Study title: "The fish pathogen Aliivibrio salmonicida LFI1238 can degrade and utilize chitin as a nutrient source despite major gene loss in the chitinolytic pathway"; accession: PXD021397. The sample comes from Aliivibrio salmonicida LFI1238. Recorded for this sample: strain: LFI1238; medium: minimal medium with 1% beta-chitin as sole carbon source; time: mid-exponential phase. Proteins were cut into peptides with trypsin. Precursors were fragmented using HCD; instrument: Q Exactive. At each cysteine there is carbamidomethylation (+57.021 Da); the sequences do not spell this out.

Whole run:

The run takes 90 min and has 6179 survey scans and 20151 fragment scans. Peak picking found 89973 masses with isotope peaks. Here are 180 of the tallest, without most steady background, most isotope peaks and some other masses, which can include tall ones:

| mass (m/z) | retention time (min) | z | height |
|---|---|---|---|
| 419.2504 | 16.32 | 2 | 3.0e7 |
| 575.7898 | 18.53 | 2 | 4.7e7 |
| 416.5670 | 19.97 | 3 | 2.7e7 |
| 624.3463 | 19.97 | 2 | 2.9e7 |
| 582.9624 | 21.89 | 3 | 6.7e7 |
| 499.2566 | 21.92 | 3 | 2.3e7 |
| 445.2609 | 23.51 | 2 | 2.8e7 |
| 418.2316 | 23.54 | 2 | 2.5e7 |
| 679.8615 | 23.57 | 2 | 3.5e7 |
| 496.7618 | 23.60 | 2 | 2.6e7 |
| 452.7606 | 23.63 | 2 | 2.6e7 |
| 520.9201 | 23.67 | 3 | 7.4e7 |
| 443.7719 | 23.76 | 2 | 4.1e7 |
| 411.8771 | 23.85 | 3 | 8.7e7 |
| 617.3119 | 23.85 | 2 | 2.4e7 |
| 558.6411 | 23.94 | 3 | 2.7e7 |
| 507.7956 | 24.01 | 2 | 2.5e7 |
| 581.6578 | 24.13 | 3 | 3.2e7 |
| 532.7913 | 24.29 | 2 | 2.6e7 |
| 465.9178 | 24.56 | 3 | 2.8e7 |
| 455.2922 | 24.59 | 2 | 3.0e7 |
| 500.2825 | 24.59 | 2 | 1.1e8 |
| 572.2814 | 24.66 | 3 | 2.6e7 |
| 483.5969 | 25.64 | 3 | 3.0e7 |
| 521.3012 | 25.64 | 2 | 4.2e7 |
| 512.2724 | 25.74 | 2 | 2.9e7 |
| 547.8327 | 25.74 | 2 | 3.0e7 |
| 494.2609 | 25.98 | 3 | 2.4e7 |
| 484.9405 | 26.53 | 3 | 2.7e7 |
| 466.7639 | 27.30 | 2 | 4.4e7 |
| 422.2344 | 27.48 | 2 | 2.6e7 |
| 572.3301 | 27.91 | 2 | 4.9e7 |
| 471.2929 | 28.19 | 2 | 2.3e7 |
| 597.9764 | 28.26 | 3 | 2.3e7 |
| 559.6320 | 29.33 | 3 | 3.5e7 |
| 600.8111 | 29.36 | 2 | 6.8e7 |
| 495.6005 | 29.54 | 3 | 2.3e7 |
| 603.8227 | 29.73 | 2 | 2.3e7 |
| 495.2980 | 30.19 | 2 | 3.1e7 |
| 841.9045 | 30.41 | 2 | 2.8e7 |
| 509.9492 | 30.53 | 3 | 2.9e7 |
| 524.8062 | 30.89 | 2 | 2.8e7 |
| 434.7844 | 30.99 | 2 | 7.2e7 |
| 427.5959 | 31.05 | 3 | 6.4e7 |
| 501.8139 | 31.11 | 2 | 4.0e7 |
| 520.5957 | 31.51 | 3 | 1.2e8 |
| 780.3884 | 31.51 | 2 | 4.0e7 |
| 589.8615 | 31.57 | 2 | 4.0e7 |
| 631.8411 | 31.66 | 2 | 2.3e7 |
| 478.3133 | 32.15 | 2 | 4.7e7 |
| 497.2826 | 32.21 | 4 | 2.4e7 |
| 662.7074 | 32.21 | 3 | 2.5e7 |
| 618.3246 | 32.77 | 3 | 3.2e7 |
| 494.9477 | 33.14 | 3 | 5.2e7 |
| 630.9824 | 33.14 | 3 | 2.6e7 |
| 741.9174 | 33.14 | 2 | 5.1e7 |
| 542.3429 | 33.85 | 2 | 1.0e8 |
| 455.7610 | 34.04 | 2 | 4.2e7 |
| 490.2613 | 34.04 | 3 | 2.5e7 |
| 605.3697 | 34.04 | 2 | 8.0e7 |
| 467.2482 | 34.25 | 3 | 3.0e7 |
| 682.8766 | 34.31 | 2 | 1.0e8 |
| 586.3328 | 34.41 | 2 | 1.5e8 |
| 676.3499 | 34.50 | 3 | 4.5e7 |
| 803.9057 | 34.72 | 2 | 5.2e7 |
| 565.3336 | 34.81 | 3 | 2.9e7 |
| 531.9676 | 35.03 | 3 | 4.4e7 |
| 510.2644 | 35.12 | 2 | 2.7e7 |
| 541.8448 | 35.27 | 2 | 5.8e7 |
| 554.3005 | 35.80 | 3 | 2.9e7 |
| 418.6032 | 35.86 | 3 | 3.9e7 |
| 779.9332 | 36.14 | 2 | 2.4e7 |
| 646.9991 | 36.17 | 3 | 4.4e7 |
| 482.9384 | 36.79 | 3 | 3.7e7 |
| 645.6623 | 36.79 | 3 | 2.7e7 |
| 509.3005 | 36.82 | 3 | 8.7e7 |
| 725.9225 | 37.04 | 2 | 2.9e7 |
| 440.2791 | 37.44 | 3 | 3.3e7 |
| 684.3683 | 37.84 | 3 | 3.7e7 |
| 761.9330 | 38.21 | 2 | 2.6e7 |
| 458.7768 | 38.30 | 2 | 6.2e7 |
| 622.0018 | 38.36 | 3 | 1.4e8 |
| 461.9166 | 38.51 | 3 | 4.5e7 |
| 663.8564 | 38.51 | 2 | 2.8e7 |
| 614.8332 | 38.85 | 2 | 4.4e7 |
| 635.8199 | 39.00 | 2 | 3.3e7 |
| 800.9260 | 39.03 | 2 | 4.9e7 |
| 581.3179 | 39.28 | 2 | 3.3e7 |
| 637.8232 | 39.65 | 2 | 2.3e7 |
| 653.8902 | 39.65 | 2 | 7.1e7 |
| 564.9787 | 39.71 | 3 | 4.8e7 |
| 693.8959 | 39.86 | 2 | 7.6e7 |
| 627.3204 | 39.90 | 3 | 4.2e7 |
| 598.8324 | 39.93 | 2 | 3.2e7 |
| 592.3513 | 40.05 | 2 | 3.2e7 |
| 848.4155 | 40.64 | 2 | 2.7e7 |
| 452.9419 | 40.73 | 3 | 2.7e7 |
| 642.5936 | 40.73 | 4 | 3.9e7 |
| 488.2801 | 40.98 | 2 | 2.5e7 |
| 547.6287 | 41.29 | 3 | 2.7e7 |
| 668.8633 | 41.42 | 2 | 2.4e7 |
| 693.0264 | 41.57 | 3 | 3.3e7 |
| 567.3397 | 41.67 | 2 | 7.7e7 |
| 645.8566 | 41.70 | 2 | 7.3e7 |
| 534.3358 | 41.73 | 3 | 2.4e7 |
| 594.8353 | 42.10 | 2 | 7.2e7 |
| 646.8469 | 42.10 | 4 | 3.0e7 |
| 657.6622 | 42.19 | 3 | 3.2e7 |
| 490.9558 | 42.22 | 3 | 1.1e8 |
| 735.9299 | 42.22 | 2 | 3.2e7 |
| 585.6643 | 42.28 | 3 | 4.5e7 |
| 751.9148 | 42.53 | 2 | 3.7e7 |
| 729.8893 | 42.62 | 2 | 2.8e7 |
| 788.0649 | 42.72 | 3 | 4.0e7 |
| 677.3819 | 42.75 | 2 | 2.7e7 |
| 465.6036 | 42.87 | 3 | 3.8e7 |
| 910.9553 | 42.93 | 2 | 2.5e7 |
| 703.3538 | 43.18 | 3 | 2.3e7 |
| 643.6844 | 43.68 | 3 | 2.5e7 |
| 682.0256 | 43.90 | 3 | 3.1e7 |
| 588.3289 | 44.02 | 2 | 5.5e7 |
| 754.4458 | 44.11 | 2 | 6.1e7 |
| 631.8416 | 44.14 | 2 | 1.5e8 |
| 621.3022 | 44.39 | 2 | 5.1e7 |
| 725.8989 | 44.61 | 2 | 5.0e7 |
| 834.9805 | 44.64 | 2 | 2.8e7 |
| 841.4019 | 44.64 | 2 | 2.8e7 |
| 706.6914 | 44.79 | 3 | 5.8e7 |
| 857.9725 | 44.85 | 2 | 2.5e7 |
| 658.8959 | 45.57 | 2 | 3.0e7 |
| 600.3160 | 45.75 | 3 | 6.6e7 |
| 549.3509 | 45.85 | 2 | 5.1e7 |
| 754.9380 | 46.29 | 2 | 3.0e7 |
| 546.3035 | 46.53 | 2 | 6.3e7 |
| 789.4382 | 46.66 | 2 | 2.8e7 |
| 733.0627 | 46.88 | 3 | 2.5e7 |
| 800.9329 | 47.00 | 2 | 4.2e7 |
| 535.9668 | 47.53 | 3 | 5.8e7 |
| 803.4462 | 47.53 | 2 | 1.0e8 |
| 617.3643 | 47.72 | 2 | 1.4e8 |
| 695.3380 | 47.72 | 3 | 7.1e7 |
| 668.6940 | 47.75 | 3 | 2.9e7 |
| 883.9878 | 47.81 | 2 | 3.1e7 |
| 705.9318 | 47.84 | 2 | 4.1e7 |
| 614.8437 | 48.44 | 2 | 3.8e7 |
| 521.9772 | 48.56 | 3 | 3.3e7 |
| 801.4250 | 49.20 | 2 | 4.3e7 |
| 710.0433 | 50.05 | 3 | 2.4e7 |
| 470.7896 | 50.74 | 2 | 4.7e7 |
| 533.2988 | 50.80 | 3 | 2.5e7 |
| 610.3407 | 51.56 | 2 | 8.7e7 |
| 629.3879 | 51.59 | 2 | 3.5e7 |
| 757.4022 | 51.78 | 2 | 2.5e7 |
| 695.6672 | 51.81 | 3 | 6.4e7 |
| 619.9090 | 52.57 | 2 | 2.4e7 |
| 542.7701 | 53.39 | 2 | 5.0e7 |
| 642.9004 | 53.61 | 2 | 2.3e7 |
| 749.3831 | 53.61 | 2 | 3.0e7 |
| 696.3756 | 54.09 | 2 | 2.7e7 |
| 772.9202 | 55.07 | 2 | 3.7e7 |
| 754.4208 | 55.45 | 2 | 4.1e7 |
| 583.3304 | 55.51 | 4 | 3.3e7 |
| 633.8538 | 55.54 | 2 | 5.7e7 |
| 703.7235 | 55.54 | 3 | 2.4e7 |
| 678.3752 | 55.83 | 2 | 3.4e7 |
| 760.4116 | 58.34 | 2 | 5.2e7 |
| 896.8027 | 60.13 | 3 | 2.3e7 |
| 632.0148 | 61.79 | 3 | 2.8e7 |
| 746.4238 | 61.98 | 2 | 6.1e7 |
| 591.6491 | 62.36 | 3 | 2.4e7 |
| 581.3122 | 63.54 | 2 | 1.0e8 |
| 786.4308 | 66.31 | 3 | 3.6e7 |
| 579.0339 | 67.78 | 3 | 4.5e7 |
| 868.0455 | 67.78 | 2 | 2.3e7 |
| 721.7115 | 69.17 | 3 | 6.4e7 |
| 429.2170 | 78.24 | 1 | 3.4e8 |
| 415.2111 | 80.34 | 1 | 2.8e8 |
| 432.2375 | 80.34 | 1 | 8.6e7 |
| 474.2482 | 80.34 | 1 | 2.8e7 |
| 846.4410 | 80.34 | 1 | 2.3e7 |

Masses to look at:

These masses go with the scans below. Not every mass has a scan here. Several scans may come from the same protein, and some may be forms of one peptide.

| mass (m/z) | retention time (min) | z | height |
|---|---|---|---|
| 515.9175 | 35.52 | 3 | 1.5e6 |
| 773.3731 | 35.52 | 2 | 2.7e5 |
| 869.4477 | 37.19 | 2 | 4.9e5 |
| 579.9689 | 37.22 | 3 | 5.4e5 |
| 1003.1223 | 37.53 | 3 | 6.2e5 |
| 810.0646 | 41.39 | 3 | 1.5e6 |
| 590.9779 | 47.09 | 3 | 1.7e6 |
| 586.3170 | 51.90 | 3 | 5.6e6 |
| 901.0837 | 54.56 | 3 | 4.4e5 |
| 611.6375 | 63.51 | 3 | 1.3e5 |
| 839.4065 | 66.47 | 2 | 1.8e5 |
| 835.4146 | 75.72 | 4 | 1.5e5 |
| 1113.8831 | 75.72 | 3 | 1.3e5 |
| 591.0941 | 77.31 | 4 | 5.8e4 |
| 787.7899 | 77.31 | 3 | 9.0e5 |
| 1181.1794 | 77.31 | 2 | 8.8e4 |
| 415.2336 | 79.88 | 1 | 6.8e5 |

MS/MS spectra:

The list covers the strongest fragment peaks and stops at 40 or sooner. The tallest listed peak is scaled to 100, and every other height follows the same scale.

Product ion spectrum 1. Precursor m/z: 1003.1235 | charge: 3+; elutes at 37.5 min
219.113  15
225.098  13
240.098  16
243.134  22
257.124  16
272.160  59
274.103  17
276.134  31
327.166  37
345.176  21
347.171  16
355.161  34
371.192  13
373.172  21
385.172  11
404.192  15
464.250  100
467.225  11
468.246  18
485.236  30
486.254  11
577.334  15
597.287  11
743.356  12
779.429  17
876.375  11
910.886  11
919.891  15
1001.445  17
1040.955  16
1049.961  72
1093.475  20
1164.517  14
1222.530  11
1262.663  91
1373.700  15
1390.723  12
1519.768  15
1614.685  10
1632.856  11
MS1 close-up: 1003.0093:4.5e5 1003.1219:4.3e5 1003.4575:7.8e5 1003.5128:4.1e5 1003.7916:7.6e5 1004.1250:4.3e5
What each peak is:
m/z 485.236: y4
m/z 1001.445: y9
m/z 1164.517: y10
m/z 1049.961: y18^2
m/z 1093.475: y19^2
m/z 272.160: b3
m/z 243.134: y2-H2O
m/z 467.225: y4-H2O
m/z 1040.955: y18-H2O^2
m/z 1222.530: y21-NH3^2
m/z 347.171: internal-AFQ
m/z 404.192: internal-FQQ
Sequence: SIAFQQFSPPNCESHLYNATTEHSLE (possible)

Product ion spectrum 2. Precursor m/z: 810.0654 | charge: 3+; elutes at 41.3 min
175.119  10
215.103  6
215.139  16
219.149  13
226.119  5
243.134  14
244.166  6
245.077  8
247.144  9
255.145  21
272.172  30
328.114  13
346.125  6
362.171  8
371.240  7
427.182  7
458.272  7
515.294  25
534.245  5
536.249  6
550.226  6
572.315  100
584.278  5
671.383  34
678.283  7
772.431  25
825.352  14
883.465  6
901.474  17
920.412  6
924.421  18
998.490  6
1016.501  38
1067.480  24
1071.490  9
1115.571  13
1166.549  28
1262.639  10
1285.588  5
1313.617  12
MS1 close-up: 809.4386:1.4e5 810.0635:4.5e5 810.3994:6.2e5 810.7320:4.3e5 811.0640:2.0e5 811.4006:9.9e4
What each peak is:
m/z 175.119: y1
m/z 272.172: y2
m/z 371.240: y3
m/z 458.272: y4
m/z 515.294: y5
m/z 572.315: y6
m/z 671.383: y7
m/z 772.431: y8
m/z 901.474: y9
m/z 1016.501: y10
m/z 1115.571: y11
m/z 1262.639: y12
m/z 243.134: b2
m/z 920.412: b9
m/z 1067.480: b10
m/z 534.245: b10^2
m/z 1166.549: b11
m/z 1313.617: b12
m/z 255.145: y2-NH3
m/z 883.465: y9-H2O
m/z 998.490: y10-H2O
m/z 215.139: a2
m/z 215.103: internal-VD
m/z 219.149: internal-FV-CO
m/z 245.077: internal-DE
m/z 247.144: internal-FV
m/z 328.114: internal-DET-H2O
m/z 346.125: internal-DET
m/z 362.171: internal-FVD
m/z 427.182: internal-EPAE
m/z 550.226: internal-PAEHD
Sequence: IEPAEHDAGFVFVDETVGGSVPR (confident)

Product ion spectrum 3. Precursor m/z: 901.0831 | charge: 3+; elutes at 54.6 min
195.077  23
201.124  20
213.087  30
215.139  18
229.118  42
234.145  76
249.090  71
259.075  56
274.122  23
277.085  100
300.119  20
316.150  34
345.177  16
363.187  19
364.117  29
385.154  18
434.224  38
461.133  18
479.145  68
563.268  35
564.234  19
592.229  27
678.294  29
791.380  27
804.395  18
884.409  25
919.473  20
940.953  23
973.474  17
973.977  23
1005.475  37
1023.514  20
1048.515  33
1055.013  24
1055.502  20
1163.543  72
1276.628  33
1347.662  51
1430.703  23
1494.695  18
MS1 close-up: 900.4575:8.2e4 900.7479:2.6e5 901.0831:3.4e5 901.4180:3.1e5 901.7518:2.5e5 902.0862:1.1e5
What each peak is: no assignments
Sequence: no confident match

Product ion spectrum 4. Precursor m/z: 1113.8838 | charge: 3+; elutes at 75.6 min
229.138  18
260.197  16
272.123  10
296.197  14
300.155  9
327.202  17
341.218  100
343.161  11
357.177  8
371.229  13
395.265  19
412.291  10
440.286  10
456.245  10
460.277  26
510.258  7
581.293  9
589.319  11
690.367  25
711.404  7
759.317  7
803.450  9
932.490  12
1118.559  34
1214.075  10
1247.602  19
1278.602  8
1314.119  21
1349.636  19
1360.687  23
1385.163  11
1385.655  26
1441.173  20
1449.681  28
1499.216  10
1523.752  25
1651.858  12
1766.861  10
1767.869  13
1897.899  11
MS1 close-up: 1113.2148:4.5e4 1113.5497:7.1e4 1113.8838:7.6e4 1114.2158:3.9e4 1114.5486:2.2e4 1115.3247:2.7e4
What each peak is:
m/z 260.197: y2
m/z 460.277: y4
m/z 589.319: y5
m/z 690.367: y6
m/z 803.450: y7
m/z 932.490: y8
m/z 1118.559: y10
m/z 1247.602: y11
m/z 1360.687: y12
m/z 1523.752: y13
m/z 1651.858: y14
m/z 1766.861: y15
m/z 1897.899: y16
m/z 1214.075: y21^2
m/z 1278.602: y22^2
m/z 1314.119: y23^2
m/z 1349.636: y24^2
m/z 1385.163: y25^2
m/z 1449.681: y26^2
m/z 1499.216: y27^2
m/z 341.218: b3
m/z 440.286: b4
m/z 711.404: b7
m/z 371.229: y3-H2O
m/z 1441.173: y26-NH3^2
m/z 412.291: a4
m/z 272.123: internal-EAA
m/z 300.155: internal-VEA
m/z 327.202: internal-NLV
m/z 343.161: internal-EAAA
m/z 456.245: internal-NLVE
m/z 1385.655: y25^2+i
m/z 1767.869: y15+i
Sequence: LNLVEAAAEASEELMDKYLEGEELTEAEIK with an M+2 precursor (confident)

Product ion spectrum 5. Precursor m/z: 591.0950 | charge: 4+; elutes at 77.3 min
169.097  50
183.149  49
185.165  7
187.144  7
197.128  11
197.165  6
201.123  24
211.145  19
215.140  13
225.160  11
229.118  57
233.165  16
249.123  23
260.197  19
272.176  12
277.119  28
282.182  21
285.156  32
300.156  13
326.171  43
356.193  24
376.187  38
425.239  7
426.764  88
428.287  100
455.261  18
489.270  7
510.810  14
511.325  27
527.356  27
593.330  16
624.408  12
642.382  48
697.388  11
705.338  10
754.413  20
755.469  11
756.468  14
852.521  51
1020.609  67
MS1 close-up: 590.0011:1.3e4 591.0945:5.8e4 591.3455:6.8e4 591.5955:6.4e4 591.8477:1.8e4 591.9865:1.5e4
What each peak is:
m/z 260.197: y2
m/z 428.287: y4
m/z 527.356: y5
m/z 642.382: y6
m/z 755.469: y7
m/z 852.521: y8
m/z 426.764: y8^2
m/z 1020.609: y10
m/z 510.810: y10^2
m/z 285.156: b3
m/z 356.193: b4
m/z 455.261: b5
m/z 754.413: b8
m/z 169.097: internal-PA
m/z 183.149: internal-LP-CO
m/z 197.128: internal-VP
m/z 201.123: internal-LD-CO
m/z 211.145: internal-LP
m/z 229.118: internal-LD
m/z 249.123: internal-EF-CO
m/z 277.119: internal-EF
m/z 282.182: internal-LPA
m/z 300.156: internal-LDA
m/z 326.171: internal-PID
m/z 376.187: internal-VEF
m/z 425.239: internal-PIDV
m/z 489.270: internal-VEFL
m/z 593.330: internal-PAPIDV
Sequence: GVQAVLDAVVEFLPAPIDVPAIK (probable)

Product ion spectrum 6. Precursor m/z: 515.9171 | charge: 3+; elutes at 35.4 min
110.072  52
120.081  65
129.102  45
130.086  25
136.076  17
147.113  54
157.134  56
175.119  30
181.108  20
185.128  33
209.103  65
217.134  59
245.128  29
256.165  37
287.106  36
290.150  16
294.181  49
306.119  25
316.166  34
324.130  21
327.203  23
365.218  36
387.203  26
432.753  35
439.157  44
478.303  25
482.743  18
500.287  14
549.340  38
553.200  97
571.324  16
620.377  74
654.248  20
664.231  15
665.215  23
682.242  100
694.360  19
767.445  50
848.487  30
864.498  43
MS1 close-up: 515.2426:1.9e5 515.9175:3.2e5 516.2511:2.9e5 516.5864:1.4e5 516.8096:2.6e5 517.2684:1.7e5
What each peak is:
m/z 147.113: y1
m/z 294.181: y2
m/z 365.218: y3
m/z 478.303: y4
m/z 549.340: y5
m/z 620.377: y6
m/z 767.445: y7
m/z 864.498: y8
m/z 432.753: y8^2
m/z 209.103: b2
m/z 324.130: b3
m/z 439.157: b4
m/z 553.200: b5
m/z 682.242: b6
m/z 129.102: y1-H2O
m/z 130.086: y1-NH3
m/z 306.119: b3-H2O
m/z 664.231: b6-H2O
m/z 665.215: b6-NH3
m/z 181.108: a2
m/z 654.248: a6
m/z 157.134: internal-AL-CO
m/z 185.128: internal-AL
m/z 217.134: internal-PF-CO
m/z 245.128: internal-PF
m/z 256.165: internal-AAL
m/z 290.150: internal-FAA
m/z 316.166: internal-PFA
m/z 327.203: internal-AALA
m/z 387.203: internal-PFAA
m/z 500.287: internal-PFAAL
m/z 571.324: internal-PFAALA
m/z 110.072: immonium H
m/z 120.081: immonium F
Sequence: HADDNEPFAALAFK (confident)

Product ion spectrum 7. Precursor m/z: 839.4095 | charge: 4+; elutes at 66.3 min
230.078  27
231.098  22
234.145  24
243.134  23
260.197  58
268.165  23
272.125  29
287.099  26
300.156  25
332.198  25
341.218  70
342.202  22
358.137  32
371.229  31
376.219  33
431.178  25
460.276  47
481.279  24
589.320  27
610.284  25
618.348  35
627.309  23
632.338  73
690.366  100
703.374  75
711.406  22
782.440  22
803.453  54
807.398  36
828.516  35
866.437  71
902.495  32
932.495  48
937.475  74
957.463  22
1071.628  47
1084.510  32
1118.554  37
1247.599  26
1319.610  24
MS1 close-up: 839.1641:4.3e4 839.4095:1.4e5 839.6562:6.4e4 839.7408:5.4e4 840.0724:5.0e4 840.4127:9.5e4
What each peak is:
m/z 260.197: y2
m/z 460.276: y4
m/z 589.320: y5
m/z 690.366: y6
m/z 803.453: y7
m/z 932.495: y8
m/z 1118.554: y10
m/z 1247.599: y11
m/z 957.463: y16^2
m/z 341.218: b3
m/z 711.406: b7
m/z 782.440: b8
m/z 371.229: y3-H2O
m/z 272.125: internal-EAA
m/z 300.156: internal-VEA
m/z 342.202: internal-LVE
m/z 431.178: internal-TEAE
Sequence: LNLVEAAAEASEELM[Oxidation]DKYLEGEELTEAEIK with an M+1 precursor (probable)

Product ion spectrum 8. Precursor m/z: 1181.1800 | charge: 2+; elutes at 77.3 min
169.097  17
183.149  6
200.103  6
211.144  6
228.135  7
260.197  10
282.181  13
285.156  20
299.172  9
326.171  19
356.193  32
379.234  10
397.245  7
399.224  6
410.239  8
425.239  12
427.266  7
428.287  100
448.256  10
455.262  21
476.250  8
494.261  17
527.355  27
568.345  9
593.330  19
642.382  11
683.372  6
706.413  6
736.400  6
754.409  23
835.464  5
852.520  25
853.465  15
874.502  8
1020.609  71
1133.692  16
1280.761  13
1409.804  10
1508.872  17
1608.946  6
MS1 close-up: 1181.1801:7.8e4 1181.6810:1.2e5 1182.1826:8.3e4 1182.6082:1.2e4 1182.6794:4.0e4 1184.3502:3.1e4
The same neutral mass as scan 5, at another charge and at about the same time. The peaks in common include scan 5's b5, b8, y2, y4, y5, y6, y8 and y10.
What each peak is:
m/z 260.197: y2
m/z 428.287: y4
m/z 527.355: y5
m/z 642.382: y6
m/z 852.520: y8
m/z 1020.609: y10
m/z 1133.692: y11
m/z 1280.761: y12
m/z 1409.804: y13
m/z 1508.872: y14
m/z 285.156: b3
m/z 356.193: b4
m/z 455.262: b5
m/z 568.345: b6
m/z 683.372: b7
m/z 754.409: b8
m/z 736.400: b8-H2O
m/z 835.464: b9-H2O
m/z 427.266: a5
m/z 169.097: internal-PA
m/z 183.149: internal-LP-CO
m/z 200.103: internal-QA
m/z 211.144: internal-LP
m/z 228.135: internal-VQ
m/z 282.181: internal-LPA
m/z 299.172: internal-VQA
m/z 326.171: internal-PID
m/z 379.234: internal-LPAP
m/z 399.224: internal-AVLD
m/z 425.239: internal-PIDV
m/z 494.261: internal-PAPID
m/z 593.330: internal-PAPIDV
Sequence: GVQAVLDAVVEFLPAPIDVPAIK (confident)

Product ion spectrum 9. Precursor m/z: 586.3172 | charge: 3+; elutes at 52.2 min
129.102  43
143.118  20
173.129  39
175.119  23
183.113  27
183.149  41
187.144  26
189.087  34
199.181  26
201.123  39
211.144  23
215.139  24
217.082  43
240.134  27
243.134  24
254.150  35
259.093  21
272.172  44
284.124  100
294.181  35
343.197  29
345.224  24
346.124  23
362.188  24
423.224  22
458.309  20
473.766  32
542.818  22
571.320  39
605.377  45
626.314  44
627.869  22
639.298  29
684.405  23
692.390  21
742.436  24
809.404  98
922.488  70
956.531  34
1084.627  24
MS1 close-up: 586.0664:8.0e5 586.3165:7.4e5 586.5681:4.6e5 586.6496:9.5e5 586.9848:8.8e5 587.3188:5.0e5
What each peak is:
m/z 175.119: y1
m/z 272.172: y2
m/z 571.320: y5
m/z 684.405: y6
Sequence: MEFPEPVIQIAVEPR with an M+2 precursor (possible)

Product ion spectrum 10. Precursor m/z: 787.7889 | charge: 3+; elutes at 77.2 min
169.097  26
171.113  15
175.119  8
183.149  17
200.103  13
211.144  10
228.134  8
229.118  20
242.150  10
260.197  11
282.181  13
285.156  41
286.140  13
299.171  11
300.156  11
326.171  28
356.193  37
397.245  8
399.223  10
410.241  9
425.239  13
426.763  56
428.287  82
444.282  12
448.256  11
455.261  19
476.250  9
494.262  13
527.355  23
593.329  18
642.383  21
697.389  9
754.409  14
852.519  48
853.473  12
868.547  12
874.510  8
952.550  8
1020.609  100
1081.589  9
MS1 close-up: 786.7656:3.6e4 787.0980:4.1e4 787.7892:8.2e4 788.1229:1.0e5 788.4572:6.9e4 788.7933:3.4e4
The same neutral mass as scan 8, at another charge and at about the same time. The peaks in common include scan 8's b5, b8, y2, y4, y5, y6, y8 and y10.
What each peak is:
m/z 260.197: y2
m/z 428.287: y4
m/z 527.355: y5
m/z 642.383: y6
m/z 852.519: y8
m/z 426.763: y8^2
m/z 1020.609: y10
m/z 285.156: b3
m/z 356.193: b4
m/z 455.261: b5
m/z 754.409: b8
m/z 853.473: b9
m/z 952.550: b10
m/z 1081.589: b11
m/z 169.097: internal-PA
m/z 171.113: internal-AV
m/z 183.149: internal-LP-CO
m/z 200.103: internal-QA
m/z 211.144: internal-LP
m/z 228.134: internal-VQ
m/z 229.118: internal-LD
m/z 282.181: internal-LPA
m/z 286.140: internal-DAV
m/z 299.171: internal-VQA
m/z 300.156: internal-LDA
m/z 326.171: internal-PID
m/z 399.223: internal-AVLD
m/z 425.239: internal-PIDV
m/z 494.262: internal-PAPID
m/z 593.329: internal-PAPIDV
Sequence: GVQAVLDAVVEFLPAPIDVPAIK (confident)

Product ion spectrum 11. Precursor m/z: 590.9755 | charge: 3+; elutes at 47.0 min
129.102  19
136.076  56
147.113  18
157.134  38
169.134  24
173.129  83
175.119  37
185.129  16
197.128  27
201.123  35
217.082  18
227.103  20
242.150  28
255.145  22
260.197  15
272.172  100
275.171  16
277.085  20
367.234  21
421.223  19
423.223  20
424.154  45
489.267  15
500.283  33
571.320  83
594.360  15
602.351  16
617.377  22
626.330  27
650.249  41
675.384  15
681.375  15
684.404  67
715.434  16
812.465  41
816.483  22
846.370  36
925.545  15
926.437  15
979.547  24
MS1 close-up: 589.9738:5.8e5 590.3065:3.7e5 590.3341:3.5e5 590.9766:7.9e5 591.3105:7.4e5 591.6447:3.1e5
What each peak is:
m/z 175.119: y1
m/z 272.172: y2
m/z 500.283: y4
m/z 571.320: y5
m/z 684.404: y6
m/z 812.465: y7
m/z 925.545: y8
m/z 277.085: b2
m/z 424.154: b3
m/z 650.249: b5
m/z 846.370: b7
m/z 255.145: y2-NH3
m/z 157.134: internal-IA-CO
m/z 169.134: internal-PV-CO
m/z 185.129: internal-IA
m/z 197.128: internal-PV
m/z 227.103: internal-PE
m/z 242.150: internal-IQ
m/z 423.223: internal-PEPV
Sequence: M[Oxidation]EFPEPVIQIAVEPR (confident)
Probably co-isolated: SLYTLINDLK (2+, m/z 590.34): y1 147.113, b2 201.123, y2 260.197, y4 489.267, y5 602.351, y6 715.434, y7 816.483, y8 979.547

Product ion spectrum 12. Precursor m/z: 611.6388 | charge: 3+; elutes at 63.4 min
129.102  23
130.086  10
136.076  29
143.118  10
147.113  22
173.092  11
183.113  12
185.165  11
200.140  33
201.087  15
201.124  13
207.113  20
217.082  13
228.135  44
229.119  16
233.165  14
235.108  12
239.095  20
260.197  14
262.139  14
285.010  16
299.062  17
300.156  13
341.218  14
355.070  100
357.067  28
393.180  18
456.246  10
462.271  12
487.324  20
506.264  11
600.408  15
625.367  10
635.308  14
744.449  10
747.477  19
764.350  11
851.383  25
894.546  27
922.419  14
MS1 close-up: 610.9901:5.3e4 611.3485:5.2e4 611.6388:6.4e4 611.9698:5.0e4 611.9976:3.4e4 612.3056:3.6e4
What each peak is:
m/z 147.113: y1
m/z 262.139: y2
m/z 393.180: y3
m/z 506.264: y4
m/z 635.308: y5
m/z 764.350: y6
m/z 851.383: y7
m/z 922.419: y8
m/z 228.135: b2
m/z 341.218: b3
m/z 129.102: y1-H2O
m/z 130.086: y1-NH3
m/z 200.140: a2
m/z 300.156: internal-VEA
m/z 456.246: internal-NLVE
Sequence: LNLVEAAAEASEELMDK (confident)
Probably co-isolated: YGGLSEM[Oxidation]AIFFIGGIIK (3+, m/z 611.33): y2 260.197, y5 487.324, y6 600.408, y7 747.477, y8 894.546

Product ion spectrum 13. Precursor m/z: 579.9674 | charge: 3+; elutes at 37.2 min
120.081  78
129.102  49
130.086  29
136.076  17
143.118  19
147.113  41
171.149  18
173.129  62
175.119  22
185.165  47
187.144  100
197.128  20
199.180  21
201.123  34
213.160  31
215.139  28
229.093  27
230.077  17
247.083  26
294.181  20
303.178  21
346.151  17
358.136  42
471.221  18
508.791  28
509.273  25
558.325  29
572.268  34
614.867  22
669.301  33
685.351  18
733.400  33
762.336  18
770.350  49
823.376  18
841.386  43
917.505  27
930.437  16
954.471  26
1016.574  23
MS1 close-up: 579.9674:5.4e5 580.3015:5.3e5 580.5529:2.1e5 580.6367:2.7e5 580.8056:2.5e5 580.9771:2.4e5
What each peak is:
m/z 147.113: y1
m/z 294.181: y2
m/z 509.273: y5
m/z 669.301: y6
m/z 770.350: y7
m/z 841.386: y8
m/z 954.471: y9
m/z 215.139: b2
m/z 572.268: b5
m/z 685.351: b6
m/z 129.102: y1-H2O
m/z 130.086: y1-NH3
m/z 823.376: y8-H2O
m/z 197.128: b2-H2O
m/z 187.144: a2
m/z 185.165: internal-IV-CO
m/z 213.160: internal-IV
m/z 229.093: internal-NN
m/z 358.136: internal-NNE
m/z 471.221: internal-INNE
m/z 120.081: immonium F
Sequence: TINNEIVLATCGSAFK (confident)

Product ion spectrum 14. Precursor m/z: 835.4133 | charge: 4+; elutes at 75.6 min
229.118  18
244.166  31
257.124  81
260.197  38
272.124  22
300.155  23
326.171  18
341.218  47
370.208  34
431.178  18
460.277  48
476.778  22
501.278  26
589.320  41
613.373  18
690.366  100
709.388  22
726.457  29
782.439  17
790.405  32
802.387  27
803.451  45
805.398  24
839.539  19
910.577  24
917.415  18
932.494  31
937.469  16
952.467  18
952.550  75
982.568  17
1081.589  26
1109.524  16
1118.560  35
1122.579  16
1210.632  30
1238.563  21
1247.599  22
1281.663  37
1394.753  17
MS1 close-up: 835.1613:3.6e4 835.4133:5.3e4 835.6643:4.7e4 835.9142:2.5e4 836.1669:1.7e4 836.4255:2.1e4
What each peak is:
m/z 260.197: y2
m/z 460.277: y4
m/z 589.320: y5
m/z 690.366: y6
m/z 803.451: y7
m/z 932.494: y8
m/z 1118.560: y10
m/z 1247.599: y11
m/z 341.218: b3
m/z 782.439: b8
m/z 272.124: internal-EAA
m/z 300.155: internal-VEA
m/z 431.178: internal-TEAE
Sequence: LNLVEAAAEASEELMDKYLEGEELTEAEIK with an M+1 precursor (probable)

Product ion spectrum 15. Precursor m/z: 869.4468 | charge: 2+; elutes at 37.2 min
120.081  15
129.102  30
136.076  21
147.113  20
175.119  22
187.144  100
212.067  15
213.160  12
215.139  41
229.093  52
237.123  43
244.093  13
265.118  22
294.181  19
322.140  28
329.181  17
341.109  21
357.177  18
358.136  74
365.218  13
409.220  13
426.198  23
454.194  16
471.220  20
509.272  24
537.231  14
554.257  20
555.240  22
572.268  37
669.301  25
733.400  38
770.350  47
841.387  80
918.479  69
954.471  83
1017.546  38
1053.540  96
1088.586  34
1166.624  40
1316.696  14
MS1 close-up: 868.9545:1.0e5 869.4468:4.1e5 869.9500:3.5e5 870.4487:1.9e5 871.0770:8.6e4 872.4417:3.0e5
The same neutral mass as scan 13, at another charge and at about the same time. The peaks in common include that scan's b5, y1, y2, y5, y6, y7, y8 and y9.
What each peak is:
m/z 147.113: y1
m/z 294.181: y2
m/z 365.218: y3
m/z 509.272: y5
m/z 669.301: y6
m/z 770.350: y7
m/z 841.387: y8
m/z 954.471: y9
m/z 1053.540: y10
m/z 1166.624: y11
m/z 215.139: b2
m/z 329.181: b3
m/z 572.268: b5
m/z 129.102: y1-H2O
m/z 426.198: b4-NH3
m/z 554.257: b5-H2O
m/z 555.240: b5-NH3
m/z 187.144: a2
m/z 213.160: internal-IV
m/z 229.093: internal-NN
m/z 244.093: internal-NE
m/z 357.177: internal-NEI
m/z 358.136: internal-NNE
m/z 471.220: internal-INNE
m/z 120.081: immonium F
Sequence: TINNEIVLATCGSAFK (confident)
Probably co-isolated: TYGVDLAVGQPQVAYR (2+, m/z 868.95): y1 175.119, b2 265.118, b3 322.140, y3 409.220, y6 733.400, y8 918.479, y9 1017.546, y10 1088.586, y12 1316.696

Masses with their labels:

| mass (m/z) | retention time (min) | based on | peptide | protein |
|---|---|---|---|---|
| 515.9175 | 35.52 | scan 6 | HADDNEPFAALAFK | fusA |
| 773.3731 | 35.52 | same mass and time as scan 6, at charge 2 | HADDNEPFAALAFK | fusA |
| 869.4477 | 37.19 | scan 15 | TINNEIVLATCGSAFK | fusA |
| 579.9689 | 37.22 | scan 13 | TINNEIVLATCGSAFK | fusA |
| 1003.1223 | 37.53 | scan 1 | SIAFQQFSPPNCESHLYNATTEHSLE (uncertain) | iucD, if the peptide is right |
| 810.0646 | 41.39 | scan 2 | IEPAEHDAGFVFVDETVGGSVPR | fusA |
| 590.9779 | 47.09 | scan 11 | M[Oxidation]EFPEPVIQIAVEPR | fusA |
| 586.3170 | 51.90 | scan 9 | MEFPEPVIQIAVEPR with an M+2 precursor (uncertain) | fusA, if the peptide is right |
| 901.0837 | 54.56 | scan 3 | unknown | - |
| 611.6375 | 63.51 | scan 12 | LNLVEAAAEASEELMDK | fusA |
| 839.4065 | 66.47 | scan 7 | LNLVEAAAEASEELM[Oxidation]DKYLEGEELTEAEIK with an M+1 precursor | fusA |
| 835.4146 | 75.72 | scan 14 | LNLVEAAAEASEELMDKYLEGEELTEAEIK with an M+1 precursor | fusA |
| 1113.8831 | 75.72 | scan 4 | LNLVEAAAEASEELMDKYLEGEELTEAEIK with an M+2 precursor | fusA |
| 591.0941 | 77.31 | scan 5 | GVQAVLDAVVEFLPAPIDVPAIK | fusA |
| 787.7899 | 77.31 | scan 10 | GVQAVLDAVVEFLPAPIDVPAIK | fusA |
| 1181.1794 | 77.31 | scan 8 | GVQAVLDAVVEFLPAPIDVPAIK | fusA |
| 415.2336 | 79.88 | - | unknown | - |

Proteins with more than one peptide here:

- Scans 2, 4, 5, 6, 7, 8, 10, 11, 12, 13, 14 and 15: 7 peptides of Elongation factor G (fusA, B6EPR7). These scans cover residues 220-249, 256-271, 274-296, 308-321, 407-421 and 519-541 of its 695 residues. Scan 9 may belong here too.